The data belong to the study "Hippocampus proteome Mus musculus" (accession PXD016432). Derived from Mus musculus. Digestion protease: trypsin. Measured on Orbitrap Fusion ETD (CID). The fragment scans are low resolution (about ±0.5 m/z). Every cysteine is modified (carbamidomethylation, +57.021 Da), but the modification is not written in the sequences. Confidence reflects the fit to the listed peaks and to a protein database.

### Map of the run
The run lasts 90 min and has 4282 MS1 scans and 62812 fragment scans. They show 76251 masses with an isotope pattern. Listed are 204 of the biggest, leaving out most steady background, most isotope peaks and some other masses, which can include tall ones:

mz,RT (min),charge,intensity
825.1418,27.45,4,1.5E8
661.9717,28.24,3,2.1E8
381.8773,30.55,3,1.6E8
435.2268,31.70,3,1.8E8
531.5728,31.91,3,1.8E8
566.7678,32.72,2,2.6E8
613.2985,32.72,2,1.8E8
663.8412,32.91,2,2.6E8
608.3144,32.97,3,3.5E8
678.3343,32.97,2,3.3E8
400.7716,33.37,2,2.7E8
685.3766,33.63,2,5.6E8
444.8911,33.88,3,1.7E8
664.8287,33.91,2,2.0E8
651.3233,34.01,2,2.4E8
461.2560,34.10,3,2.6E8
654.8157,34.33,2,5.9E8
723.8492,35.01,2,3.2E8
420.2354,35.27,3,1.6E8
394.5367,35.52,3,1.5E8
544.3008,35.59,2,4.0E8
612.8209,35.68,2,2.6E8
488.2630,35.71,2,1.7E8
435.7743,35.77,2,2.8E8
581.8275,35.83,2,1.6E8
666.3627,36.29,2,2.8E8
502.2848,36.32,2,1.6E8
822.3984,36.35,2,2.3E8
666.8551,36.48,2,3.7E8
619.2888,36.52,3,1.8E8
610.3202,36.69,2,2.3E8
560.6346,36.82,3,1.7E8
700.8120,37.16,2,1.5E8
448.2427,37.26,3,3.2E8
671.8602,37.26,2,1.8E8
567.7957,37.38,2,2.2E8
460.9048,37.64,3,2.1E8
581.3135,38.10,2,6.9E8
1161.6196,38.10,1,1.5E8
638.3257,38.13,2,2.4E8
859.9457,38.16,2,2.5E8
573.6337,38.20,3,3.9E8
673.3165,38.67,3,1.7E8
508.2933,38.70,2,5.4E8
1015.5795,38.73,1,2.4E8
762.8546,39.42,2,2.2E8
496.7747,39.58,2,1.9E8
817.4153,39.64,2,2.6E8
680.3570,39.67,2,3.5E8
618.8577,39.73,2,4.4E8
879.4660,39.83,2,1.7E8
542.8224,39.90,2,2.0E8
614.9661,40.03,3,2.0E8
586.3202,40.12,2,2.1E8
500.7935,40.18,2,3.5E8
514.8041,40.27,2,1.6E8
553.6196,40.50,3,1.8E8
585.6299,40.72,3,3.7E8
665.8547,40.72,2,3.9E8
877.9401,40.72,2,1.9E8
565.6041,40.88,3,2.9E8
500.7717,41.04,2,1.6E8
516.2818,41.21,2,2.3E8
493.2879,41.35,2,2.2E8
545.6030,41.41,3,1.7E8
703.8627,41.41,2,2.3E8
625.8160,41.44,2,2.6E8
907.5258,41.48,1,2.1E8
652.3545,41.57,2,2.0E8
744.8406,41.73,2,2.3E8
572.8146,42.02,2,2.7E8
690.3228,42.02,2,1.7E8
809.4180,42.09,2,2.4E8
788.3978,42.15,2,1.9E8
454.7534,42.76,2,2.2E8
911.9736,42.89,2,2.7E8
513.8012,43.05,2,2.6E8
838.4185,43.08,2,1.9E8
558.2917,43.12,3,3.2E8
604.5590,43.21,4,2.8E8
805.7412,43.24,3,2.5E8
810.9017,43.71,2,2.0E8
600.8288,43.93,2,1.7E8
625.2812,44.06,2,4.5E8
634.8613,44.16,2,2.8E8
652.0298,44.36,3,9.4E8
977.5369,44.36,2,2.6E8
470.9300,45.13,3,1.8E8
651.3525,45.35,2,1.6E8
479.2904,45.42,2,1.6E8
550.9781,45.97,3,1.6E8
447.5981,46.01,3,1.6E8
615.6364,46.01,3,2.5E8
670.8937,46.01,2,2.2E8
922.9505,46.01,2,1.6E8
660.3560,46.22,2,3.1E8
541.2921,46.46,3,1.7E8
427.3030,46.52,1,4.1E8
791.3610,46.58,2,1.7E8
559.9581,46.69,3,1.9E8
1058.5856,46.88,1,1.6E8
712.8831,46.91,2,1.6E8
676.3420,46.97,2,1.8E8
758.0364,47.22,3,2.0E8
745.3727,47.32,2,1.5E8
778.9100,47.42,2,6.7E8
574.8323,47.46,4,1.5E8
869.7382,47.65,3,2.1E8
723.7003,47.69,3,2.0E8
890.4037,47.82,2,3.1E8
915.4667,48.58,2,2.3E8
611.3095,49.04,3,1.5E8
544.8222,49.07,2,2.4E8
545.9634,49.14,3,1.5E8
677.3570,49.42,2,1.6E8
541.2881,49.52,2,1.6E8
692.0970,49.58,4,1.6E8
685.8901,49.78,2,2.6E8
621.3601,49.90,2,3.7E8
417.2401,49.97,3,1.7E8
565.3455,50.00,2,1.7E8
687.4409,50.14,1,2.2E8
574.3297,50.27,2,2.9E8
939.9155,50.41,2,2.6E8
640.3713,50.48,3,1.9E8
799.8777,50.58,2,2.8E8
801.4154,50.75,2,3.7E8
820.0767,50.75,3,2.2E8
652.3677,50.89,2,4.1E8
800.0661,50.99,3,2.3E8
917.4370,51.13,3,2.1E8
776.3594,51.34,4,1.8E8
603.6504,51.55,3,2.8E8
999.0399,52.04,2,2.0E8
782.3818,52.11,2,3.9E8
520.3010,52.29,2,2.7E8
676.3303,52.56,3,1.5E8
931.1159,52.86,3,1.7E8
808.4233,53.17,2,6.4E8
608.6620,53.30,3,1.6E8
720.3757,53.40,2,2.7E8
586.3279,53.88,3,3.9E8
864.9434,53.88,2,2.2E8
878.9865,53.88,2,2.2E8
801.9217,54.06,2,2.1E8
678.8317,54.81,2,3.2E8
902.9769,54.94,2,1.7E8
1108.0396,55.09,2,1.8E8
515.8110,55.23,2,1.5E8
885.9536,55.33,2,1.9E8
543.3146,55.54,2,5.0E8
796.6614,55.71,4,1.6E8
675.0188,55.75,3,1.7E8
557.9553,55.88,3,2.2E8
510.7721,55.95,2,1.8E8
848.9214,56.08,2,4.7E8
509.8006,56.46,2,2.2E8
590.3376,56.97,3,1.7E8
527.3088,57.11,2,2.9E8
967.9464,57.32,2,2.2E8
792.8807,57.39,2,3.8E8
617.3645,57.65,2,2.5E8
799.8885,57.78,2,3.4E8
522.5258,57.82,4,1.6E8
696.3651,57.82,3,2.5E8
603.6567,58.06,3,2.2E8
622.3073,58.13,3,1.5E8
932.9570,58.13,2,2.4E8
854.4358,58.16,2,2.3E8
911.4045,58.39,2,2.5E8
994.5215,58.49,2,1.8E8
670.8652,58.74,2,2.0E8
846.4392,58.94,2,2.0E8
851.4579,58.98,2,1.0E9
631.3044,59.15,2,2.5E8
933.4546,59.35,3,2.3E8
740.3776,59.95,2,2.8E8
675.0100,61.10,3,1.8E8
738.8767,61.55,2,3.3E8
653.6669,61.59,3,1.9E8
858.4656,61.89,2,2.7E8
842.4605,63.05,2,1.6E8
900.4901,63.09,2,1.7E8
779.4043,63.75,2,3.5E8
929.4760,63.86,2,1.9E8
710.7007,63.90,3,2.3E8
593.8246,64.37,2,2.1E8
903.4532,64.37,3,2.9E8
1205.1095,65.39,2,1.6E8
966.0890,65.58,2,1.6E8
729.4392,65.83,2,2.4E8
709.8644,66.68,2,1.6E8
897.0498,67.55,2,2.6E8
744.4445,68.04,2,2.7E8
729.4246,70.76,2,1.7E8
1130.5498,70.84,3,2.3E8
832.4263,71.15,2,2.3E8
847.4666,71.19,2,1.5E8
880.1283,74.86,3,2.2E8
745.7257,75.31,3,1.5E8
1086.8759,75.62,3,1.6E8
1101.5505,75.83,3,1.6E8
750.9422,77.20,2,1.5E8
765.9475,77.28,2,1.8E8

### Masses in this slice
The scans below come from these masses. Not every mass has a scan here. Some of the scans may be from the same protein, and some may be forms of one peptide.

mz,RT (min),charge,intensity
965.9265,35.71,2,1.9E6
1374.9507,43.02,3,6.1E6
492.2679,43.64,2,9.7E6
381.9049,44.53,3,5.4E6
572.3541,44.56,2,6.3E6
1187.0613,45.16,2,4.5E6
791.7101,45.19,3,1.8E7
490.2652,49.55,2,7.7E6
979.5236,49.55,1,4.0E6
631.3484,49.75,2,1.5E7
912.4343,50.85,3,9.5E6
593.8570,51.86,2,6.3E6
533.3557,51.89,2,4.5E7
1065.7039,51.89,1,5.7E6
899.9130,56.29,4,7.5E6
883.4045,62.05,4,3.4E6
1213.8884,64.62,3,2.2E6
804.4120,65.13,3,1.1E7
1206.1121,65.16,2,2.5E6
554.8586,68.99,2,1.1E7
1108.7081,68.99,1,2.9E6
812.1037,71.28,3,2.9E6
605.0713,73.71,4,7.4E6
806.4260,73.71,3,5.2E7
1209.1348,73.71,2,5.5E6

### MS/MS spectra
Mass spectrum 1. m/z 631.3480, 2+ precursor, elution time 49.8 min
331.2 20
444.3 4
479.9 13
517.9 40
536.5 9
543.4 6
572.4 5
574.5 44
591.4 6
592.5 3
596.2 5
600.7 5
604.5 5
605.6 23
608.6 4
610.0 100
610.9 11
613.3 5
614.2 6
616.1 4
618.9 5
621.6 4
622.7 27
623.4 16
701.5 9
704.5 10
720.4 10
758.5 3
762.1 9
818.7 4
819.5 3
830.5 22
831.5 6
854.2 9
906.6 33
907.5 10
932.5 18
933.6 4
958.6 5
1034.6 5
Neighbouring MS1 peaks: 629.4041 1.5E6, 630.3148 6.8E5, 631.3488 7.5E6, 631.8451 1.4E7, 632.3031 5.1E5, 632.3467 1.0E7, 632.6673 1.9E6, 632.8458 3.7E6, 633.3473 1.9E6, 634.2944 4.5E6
Peak labels:
| m/z | ion |
|---|---|
| 479.9 | y8(2+) |
| 536.5 | y9(2+) |
| 543.4 | b4-18 |
| 572.4 | y5 |
| 622.7 | p-18(2+) |
| 701.5 | y6 |
| 830.5 | y7 |
| 831.5 | y7 M+1 |
| 958.6 | y8 |
Rank 1: (+43.01)-FLKEEVNIAR
Probability: 35%
Could also be: none
From: Neuronal-specific septin-3 (Septin3, Q9Z1S5), if the peptide is right

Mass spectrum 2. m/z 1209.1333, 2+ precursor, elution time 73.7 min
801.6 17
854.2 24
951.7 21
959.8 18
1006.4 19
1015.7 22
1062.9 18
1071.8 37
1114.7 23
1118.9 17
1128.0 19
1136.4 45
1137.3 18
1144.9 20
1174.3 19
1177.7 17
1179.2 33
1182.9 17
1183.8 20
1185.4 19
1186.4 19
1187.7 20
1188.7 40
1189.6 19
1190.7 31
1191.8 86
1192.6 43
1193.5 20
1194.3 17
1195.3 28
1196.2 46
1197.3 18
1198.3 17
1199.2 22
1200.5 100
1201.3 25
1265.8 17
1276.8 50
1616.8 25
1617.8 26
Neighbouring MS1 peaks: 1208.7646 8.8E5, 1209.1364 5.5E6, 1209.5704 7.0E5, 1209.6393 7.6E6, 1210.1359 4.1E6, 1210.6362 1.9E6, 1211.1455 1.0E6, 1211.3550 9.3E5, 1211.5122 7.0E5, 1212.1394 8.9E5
Peak labels:
| m/z | ion |
|---|---|
| 801.6 | y7 |
| 959.8 | y16(2+) |
| 1071.8 | b18(2+) or y18-18(2+) |
| 1114.7 | b9 |
| 1136.4 | b19(2+) |
| 1144.9 | y19(2+) |
| 1190.7 | y10 |
| 1200.5 | p-18(2+) |
| 1616.8 | b13 |
| 1617.8 | b13 M+1 |
Rank 1: EKIETELRDICNDVLSLLEK
Probability: 90%
Could also be: none
From: 14-3-3 protein zeta/delta (Ywhaz, P63101)

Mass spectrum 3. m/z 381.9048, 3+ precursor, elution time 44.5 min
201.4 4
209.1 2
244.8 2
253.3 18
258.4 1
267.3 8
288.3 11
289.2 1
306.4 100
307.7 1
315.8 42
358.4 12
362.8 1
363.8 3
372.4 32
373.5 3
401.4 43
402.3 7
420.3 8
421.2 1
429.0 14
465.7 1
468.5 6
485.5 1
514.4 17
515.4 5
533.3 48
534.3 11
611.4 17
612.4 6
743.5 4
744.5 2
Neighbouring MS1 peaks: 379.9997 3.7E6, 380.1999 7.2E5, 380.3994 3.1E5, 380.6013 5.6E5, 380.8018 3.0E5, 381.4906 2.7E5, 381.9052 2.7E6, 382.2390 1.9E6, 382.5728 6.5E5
Peak labels:
| m/z | ion |
|---|---|
| 201.4 | y3(2+) |
| 209.1 | b2 |
| 267.3 | b5(2+) |
| 288.3 | y2 |
| 306.4 | y5(2+) |
| 315.8 | b6(2+) |
| 358.4 | y9(3+) |
| 372.4 | b7(2+) |
| 401.4 | y3 |
| 420.3 | b4 |
| 421.2 | b4 M+1 |
| 429.0 | b8(2+) |
| 468.5 | y8(2+) |
| 514.4 | y4 |
| 533.3 | b5 |
| 534.3 | b5 M+1 |
| 611.4 | y5 |
| 743.5 | b7 |
| 744.5 | b7 M+1 |
Rank 1: AHPNLPILIR
Probability: 99%
Could also be: none
From: NADH dehydrogenase [ubiquinone] 1 alpha subcomplex subunit 2 (Ndufa2, Q9CQ75)

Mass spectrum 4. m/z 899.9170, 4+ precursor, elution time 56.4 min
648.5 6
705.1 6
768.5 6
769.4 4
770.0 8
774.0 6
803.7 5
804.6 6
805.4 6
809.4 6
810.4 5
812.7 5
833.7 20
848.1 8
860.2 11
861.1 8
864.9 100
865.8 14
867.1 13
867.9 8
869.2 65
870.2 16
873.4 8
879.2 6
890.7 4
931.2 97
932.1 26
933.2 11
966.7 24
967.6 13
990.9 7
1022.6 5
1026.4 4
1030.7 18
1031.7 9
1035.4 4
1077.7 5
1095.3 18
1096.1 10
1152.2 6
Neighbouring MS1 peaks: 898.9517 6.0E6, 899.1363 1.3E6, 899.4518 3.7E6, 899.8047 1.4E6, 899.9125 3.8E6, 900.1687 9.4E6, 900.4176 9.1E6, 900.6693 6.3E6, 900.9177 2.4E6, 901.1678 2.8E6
Peak labels:
| m/z | ion |
|---|---|
| 768.5 | b7 |
| 833.7 | b15(2+) |
| 867.1 | y16(2+) |
| 869.2 | b16(2+) |
| 931.2 | y18(2+) |
| 966.7 | y19(2+) |
| 1030.7 | y20(2+) |
| 1095.3 | y21(2+) |
Rank 1: FLSEHPGGEEVLLEQAGADATESFEDVGHSPDAR
Probability: 90%
Could also be: none
From: Cytochrome b5 type B (Cyb5b, Q9CQX2)

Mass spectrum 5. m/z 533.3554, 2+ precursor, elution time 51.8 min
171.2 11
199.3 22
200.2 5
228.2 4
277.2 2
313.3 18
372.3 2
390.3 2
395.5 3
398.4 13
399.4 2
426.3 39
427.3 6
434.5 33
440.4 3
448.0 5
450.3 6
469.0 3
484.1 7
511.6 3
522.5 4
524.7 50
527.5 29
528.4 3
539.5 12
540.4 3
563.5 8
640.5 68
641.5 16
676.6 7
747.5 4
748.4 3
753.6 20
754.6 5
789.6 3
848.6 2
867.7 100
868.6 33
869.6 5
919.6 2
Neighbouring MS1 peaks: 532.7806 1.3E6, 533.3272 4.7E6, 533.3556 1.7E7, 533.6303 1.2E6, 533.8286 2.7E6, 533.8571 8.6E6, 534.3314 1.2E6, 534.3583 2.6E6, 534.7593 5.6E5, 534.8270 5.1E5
Peak labels:
| m/z | ion |
|---|---|
| 171.2 | a2 |
| 199.3 | b2 |
| 313.3 | b3 |
| 398.4 | a4 |
| 426.3 | b4 |
| 427.3 | b4 M+1 |
| 434.5 | y8(2+) |
| 484.1 | y9(2+) |
| 522.5 | b5-17 |
| 524.7 | p-18(2+) |
| 527.5 | y5 |
| 528.4 | y5 M+1 |
| 539.5 | b5 |
| 540.4 | b5 M+1 |
| 640.5 | y6 |
| 641.5 | y6 M+1 |
| 753.6 | y7 |
| 754.6 | y7 M+1 |
| 848.6 | b8 |
| 867.7 | y8 |
| 868.6 | y8 M+1 |
| 919.6 | b9 |
Rank 1: VVNIIPVIAK
Probability: 99%
Could also be: none
From: Neuronal-specific septin-3 (Septin3, Q9Z1S5)

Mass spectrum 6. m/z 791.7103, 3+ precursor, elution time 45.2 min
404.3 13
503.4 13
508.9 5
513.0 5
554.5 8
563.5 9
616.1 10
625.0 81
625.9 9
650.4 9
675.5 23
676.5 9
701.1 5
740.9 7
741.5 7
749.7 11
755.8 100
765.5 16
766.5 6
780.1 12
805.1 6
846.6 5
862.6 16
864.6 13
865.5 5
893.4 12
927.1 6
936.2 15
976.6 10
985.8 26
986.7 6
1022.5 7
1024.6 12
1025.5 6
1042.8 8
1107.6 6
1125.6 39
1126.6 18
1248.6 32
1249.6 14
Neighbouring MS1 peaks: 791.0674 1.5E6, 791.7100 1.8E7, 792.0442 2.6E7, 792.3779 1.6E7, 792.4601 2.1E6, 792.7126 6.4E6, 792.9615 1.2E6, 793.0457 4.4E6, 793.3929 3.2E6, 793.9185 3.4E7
Peak labels:
| m/z | ion |
|---|---|
| 404.3 | y3 |
| 503.4 | y4 |
| 513.0 | b10(2+) |
| 554.5 | b11-18(2+) |
| 563.5 | b6 or b11(2+) |
| 625.0 | y10(2+) |
| 650.4 | y5 |
| 675.5 | y11(2+) |
| 740.9 | b14(2+) |
| 755.8 | y12(2+) |
| 765.5 | y6 |
| 766.5 | y6 M+1 |
| 805.1 | b15(2+) |
| 862.6 | b16(2+) |
| 864.6 | b9 |
| 865.5 | b9 M+1 |
| 893.4 | y7 |
| 927.1 | b17-18(2+) |
| 936.2 | b17(2+) |
| 976.6 | b18-18(2+) |
| 985.8 | b18(2+) |
| 1022.5 | y8 |
| 1024.6 | b10 |
| 1025.5 | b10 M+1 |
| 1042.8 | b19(2+) |
| 1107.6 | b11-18 |
| 1125.6 | b11 |
| 1126.6 | b11 M+1 |
| 1248.6 | y10 |
| 1249.6 | y10 M+1 |
Rank 1: ALGAHLTSICTPEEQDFVNDR
Probability: 99%
Could also be: none
From: Brevican core protein (Bcan, Q61361)

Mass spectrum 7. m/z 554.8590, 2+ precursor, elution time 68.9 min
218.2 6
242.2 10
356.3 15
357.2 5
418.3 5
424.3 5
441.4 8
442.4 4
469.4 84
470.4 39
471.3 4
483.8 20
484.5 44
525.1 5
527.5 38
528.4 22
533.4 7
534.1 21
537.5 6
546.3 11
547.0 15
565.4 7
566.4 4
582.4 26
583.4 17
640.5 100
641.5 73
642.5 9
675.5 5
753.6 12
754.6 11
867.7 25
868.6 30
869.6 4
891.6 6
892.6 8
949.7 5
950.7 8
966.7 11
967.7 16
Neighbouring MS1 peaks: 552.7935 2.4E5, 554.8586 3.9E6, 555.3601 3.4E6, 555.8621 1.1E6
Relative to scan 5, the neutral mass is about 43.01 Da heavier. Shared peaks include that scan's y5, y6, y7, y8 and y9(2+). Shifted by that mass: that scan's b2 to 242.2, b3 to 356.3, b4 to 469.4, b5 to 582.4, b8 to 891.6.
Peak labels:
| m/z | ion |
|---|---|
| 218.2 | y2 |
| 242.2 | b2 |
| 356.3 | b3 |
| 357.2 | b3 M+1 |
| 441.4 | a4 |
| 469.4 | b4 |
| 483.8 | y9(2+) |
| 527.5 | y5 |
| 565.4 | b5-17 |
| 582.4 | b5 |
| 640.5 | y6 |
| 753.6 | y7 |
| 867.7 | y8 |
| 891.6 | b8 |
| 949.7 | y9-17 |
| 966.7 | y9 |
Rank 1: (+43.01)-VVNIIPVIAK
Probability: 85%
Could also be: none
From: Neuronal-specific septin-3 (Septin3, Q9Z1S5)

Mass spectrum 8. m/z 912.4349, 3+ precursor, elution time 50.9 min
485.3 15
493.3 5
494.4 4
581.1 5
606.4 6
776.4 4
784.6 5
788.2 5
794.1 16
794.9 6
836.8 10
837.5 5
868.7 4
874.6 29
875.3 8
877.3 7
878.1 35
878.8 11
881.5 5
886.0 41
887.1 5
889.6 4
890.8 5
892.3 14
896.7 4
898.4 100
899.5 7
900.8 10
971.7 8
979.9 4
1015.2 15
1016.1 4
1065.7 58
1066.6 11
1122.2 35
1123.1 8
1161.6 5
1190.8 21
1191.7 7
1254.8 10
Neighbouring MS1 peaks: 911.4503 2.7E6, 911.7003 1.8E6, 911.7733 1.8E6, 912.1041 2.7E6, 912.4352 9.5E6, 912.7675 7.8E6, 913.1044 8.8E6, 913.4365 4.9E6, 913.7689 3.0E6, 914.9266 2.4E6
Peak labels:
| m/z | ion |
|---|---|
| 493.3 | b5 |
| 606.4 | b6 |
| 784.6 | y12(2+) |
| 836.8 | y21(3+) |
| 874.6 | y22(3+) |
| 889.6 | b9-18 |
| 971.7 | y15(2+) |
| 1015.2 | y16(2+) |
| 1065.7 | y17(2+) |
| 1122.2 | y18(2+) |
| 1190.8 | y19(2+) or b21-18(2+) |
| 1254.8 | y21(2+) |
Rank 1: (+43.01)-ALGAHLTSICTPEEQDFVNDRYR
Probability: 40%
Could also be: none
From: Brevican core protein (Bcan, Q61361), if the peptide is right

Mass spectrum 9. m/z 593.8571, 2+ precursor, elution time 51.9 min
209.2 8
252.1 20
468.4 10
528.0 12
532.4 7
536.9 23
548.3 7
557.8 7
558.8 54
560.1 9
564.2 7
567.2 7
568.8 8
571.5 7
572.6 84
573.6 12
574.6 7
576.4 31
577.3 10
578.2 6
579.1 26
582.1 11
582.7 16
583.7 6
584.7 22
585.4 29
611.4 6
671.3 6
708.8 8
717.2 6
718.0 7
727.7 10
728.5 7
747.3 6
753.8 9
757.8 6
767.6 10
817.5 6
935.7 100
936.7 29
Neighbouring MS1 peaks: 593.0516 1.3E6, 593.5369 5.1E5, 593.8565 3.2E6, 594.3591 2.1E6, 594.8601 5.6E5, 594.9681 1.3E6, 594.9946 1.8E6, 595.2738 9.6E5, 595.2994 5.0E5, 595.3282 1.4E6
Peak labels: nothing assigned
Rank 1: unknown

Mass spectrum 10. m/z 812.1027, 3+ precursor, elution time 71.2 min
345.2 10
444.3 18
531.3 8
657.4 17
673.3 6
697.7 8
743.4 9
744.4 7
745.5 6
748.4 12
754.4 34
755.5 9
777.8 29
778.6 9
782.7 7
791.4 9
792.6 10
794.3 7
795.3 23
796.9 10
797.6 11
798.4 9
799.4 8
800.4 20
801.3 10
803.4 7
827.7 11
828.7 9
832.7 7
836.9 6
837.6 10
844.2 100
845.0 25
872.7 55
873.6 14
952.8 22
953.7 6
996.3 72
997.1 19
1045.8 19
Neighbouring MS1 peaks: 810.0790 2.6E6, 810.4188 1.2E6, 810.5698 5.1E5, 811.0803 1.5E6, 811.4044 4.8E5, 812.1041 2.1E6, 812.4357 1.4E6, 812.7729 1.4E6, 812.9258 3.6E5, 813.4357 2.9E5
Peak labels:
| m/z | ion |
|---|---|
| 345.2 | b3 |
| 444.3 | b4 |
| 531.3 | b5 |
| 673.3 | b6-18 |
| 697.7 | y19(3+) |
| 748.4 | b7 |
| 754.4 | y21(3+) |
| 844.2 | y15(2+) |
| 872.7 | y16(2+) |
| 873.6 | y7 |
| 952.8 | y17(2+) |
| 996.3 | y18(2+) |
| 1045.8 | y19(2+) |
Rank 1: (+43.01)-MGLVSCGPPPQLPLAQIFGRPR
Probability: 40%
Could also be: none
From: Brevican core protein (Bcan, Q61361), if the peptide is right

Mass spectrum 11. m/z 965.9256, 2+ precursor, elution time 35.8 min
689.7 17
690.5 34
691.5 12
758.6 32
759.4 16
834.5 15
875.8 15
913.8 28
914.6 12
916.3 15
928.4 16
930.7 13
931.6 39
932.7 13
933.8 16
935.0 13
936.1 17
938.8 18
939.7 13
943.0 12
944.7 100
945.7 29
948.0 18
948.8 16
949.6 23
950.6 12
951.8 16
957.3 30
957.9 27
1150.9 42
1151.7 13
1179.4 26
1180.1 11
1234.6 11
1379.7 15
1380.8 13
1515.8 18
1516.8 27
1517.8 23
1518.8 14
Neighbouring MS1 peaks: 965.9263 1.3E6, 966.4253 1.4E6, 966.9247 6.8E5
Peak labels:
| m/z | ion |
|---|---|
| 834.5 | y8 |
| 949.6 | y9 |
| 950.6 | y9 M+1 |
| 957.3 | p-18(2+) |
| 1234.6 | y12 |
Rank 1: (+43.01)-CEVQHGIDDSSDAVEVK
Probability: 35%
Could also be: none
From: Brevican core protein (Bcan, Q61361), if the peptide is right

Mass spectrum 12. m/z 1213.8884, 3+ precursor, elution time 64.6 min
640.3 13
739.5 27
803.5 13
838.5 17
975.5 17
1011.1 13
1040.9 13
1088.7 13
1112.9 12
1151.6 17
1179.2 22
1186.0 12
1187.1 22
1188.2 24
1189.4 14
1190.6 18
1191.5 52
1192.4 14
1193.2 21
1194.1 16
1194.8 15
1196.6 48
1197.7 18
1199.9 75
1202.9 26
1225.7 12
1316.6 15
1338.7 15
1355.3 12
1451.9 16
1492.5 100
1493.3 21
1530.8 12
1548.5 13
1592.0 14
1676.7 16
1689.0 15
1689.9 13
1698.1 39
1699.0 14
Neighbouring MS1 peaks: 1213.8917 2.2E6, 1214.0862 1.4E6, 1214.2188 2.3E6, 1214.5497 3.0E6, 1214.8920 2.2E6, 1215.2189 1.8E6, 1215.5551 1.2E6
Peak labels: nothing assigned
Rank 1: unidentified

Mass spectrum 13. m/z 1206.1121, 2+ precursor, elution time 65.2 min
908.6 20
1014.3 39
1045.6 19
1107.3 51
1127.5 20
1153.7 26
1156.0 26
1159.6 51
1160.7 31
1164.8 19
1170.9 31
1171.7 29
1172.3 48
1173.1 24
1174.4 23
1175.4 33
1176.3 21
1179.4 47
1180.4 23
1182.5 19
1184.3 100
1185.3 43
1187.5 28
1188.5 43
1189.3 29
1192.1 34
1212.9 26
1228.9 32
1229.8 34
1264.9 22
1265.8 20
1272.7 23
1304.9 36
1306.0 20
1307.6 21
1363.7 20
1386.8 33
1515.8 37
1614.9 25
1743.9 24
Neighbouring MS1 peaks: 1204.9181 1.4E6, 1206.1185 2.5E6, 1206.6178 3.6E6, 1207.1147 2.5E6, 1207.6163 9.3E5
Peak labels:
| m/z | ion |
|---|---|
| 908.6 | y7 |
| 1014.3 | y17(2+) |
| 1045.6 | y8 |
| 1107.3 | y18(2+) |
| 1156.0 | y19(2+) |
| 1159.6 | y9 |
| 1160.7 | y9 M+1 |
| 1272.7 | y10 |
| 1386.8 | y11 |
| 1515.8 | y12 |
| 1614.9 | y13 |
| 1743.9 | y14 |
Rank 1: TPWGIIEVENLNHCEFALLR
Probability: 99%
Could also be: none
From: Neuronal-specific septin-3 (Septin3, Q9Z1S5)

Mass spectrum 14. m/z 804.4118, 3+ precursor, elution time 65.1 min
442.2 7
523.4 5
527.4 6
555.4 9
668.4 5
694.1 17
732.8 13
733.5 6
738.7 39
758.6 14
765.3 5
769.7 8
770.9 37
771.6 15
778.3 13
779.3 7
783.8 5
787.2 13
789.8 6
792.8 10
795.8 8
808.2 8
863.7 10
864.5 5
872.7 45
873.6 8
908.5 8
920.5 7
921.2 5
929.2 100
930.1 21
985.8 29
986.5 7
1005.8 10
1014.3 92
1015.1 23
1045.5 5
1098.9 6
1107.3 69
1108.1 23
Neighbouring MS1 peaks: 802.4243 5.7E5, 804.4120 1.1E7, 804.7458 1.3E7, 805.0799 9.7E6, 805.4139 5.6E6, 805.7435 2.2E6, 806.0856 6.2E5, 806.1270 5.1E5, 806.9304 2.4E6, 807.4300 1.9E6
Same neutral mass as scan 13, in a different charge state and at about the same time. Recurring here: scan 13's y7, y8, y17(2+) and y18(2+).
Peak labels:
| m/z | ion |
|---|---|
| 442.2 | b4 |
| 523.4 | y8(2+) |
| 555.4 | b5 |
| 668.4 | b6 |
| 694.1 | y11(2+) |
| 738.7 | y18(3+) |
| 758.6 | y12(2+) |
| 770.9 | y19(3+) |
| 808.2 | y13(2+) |
| 863.7 | y14-18(2+) |
| 872.7 | y14(2+) |
| 908.5 | y7 |
| 929.2 | y15(2+) |
| 985.8 | y16(2+) |
| 1005.8 | b17(2+) or y17-17(2+) |
| 1014.3 | y17(2+) |
| 1045.5 | y8 |
| 1107.3 | y18(2+) |
Rank 1: TPWGIIEVENLNHCEFALLR
Probability: 99%
Could also be: none
From: Neuronal-specific septin-3 (Septin3, Q9Z1S5)

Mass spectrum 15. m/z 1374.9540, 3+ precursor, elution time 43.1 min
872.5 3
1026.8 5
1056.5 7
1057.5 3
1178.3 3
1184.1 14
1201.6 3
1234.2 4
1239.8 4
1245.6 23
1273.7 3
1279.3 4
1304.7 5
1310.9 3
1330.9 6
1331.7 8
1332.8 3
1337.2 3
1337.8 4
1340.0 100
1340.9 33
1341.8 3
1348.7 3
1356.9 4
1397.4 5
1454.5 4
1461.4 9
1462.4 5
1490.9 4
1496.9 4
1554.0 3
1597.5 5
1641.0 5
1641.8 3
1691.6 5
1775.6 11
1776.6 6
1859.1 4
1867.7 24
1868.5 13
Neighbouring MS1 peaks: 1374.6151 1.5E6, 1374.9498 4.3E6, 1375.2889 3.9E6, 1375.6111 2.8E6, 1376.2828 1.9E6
Peak labels:
| m/z | ion |
|---|---|
| 1234.2 | y21(2+) |
| 1245.6 | y35(3+) |
| 1279.3 | y36(3+) |
| 1304.7 | y11 |
| 1340.0 | y23(2+) |
| 1397.4 | y24(2+) |
| 1496.9 | y27(2+) |
| 1597.5 | y29(2+) |
| 1641.0 | y30(2+) |
| 1691.6 | y31(2+) |
| 1775.6 | y33(2+) |
| 1859.1 | b20 |
| 1867.7 | y35(2+) |
Rank 1: (+43.01)-ASSTPSPATSSNAGADPNTTNLRPTTYDTWCGVAHGCTR
Probability: 35%
Could also be: none
From: Glutamate decarboxylase 1 (Gad1, P48318), if the peptide is right

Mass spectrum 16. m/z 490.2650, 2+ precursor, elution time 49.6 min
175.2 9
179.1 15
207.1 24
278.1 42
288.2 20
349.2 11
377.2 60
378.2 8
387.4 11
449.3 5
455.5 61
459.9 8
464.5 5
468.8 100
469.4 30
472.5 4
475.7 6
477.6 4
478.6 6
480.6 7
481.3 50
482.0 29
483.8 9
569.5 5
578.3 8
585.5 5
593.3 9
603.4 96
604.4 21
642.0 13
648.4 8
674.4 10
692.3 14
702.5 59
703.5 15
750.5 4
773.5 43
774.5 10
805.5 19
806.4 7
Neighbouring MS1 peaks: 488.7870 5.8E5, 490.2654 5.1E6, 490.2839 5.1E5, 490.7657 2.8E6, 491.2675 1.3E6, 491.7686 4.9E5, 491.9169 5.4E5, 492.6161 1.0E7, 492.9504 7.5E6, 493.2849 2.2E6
Peak labels:
| m/z | ion |
|---|---|
| 175.2 | y1 |
| 179.1 | a1 |
| 207.1 | b1 |
| 278.1 | b2 |
| 288.2 | y2 |
| 349.2 | a3 |
| 377.2 | b3 |
| 378.2 | b3 M+1 |
| 387.4 | y3 |
| 481.3 | p-18(2+) |
| 585.5 | y5-18 |
| 593.3 | b5 |
| 603.4 | y5 |
| 604.4 | y5 M+1 |
| 674.4 | b6-18 |
| 692.3 | b6 |
| 702.5 | y6 |
| 703.5 | y6 M+1 |
| 773.5 | y7 |
| 774.5 | y7 M+1 |
| 805.5 | b7 |
| 806.4 | b7 M+1 |
Rank 1: (+43.01)-YAVDTVLR
Probability: 90%
Could also be: none
From: Brevican core protein (Bcan, Q61361)

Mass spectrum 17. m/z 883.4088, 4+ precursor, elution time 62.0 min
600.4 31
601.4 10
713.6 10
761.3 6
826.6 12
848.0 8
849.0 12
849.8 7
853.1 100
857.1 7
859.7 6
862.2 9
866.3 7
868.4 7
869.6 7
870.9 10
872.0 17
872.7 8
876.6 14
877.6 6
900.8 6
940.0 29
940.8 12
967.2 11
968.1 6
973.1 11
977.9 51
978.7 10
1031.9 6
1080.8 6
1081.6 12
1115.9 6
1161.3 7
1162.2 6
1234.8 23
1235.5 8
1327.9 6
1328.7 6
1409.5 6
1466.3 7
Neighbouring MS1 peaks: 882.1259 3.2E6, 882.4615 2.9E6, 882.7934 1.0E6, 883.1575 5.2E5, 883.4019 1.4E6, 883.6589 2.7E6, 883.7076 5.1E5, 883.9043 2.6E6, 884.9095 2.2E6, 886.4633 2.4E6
Peak labels:
| m/z | ion |
|---|---|
| 600.4 | y5 |
| 601.4 | y5 M+1 |
| 713.6 | y6 |
| 876.6 | y7 |
| 877.6 | y7 M+1 |
| 977.9 | b23(3+) |
| 1031.9 | b17(2+) |
| 1081.6 | b18(2+) |
| 1409.5 | b22(2+) |
| 1466.3 | b23(2+) |
Rank 1: N(+0.98)REEFEMVFDGEPEHTNVCFWYIPQSLR
Probability: 35%
Could also be: NREEFEMVFDGEPEHTNVCFWYIPQSLR selected as M+1 (25%); NREEFEMVFDGEPEHTN(+0.98)VCFWYIPQSLR (20%)
From: Glutamate decarboxylase 1 (Gad1, P48318)

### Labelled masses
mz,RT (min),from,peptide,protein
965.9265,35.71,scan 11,(+43.01)-CEVQHGIDDSSDAVEVK (only a guess),"Bcan, if the peptide is right"
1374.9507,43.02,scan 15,(+43.01)-ASSTPSPATSSNAGADPNTTNLRPTTYDTWCGVAHGCTR (only a guess),"Gad1, if the peptide is right"
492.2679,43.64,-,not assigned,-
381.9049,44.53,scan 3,AHPNLPILIR,Ndufa2
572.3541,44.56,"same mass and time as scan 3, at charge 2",AHPNLPILIR,Ndufa2
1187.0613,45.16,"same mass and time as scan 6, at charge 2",ALGAHLTSICTPEEQDFVNDR,Bcan
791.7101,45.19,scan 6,ALGAHLTSICTPEEQDFVNDR,Bcan
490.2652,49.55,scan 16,(+43.01)-YAVDTVLR,Bcan
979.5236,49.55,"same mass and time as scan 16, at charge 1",(+43.01)-YAVDTVLR,Bcan
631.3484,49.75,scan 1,(+43.01)-FLKEEVNIAR (only a guess),"Septin3, if the peptide is right"
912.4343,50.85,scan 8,(+43.01)-ALGAHLTSICTPEEQDFVNDRYR (only a guess),"Bcan, if the peptide is right"
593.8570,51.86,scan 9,not assigned,-
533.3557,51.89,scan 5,VVNIIPVIAK,Septin3
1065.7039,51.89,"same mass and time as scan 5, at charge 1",VVNIIPVIAK,Septin3
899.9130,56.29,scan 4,FLSEHPGGEEVLLEQAGADATESFEDVGHSPDAR,Cyb5b
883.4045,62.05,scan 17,N(+0.98)REEFEMVFDGEPEHTNVCFWYIPQSLR (uncertain),Gad1
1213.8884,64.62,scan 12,not assigned,-
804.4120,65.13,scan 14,TPWGIIEVENLNHCEFALLR,Septin3
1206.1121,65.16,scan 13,TPWGIIEVENLNHCEFALLR,Septin3
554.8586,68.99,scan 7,(+43.01)-VVNIIPVIAK,Septin3
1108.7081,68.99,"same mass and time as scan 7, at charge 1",(+43.01)-VVNIIPVIAK,Septin3
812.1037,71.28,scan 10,(+43.01)-MGLVSCGPPPQLPLAQIFGRPR (only a guess),"Bcan, if the peptide is right"
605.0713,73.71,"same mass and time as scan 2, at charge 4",EKIETELRDICNDVLSLLEK,Ywhaz
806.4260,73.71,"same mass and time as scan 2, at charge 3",EKIETELRDICNDVLSLLEK,Ywhaz
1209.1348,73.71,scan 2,EKIETELRDICNDVLSLLEK,Ywhaz

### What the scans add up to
- Scans 5, 7, 13 and 14: 2 peptides of Neuronal-specific septin-3 (Septin3, Q9Z1S5). These scans cover residues 199-208 and 282-301 of its 350 residues. Scan 1 may belong here too.
- Scans 6 and 16: 2 peptides of Brevican core protein (Bcan, Q61361). These scans cover residues 694-714 and 810-817 of its 883 residues. Scans 8, 10 and 11 may belong here too.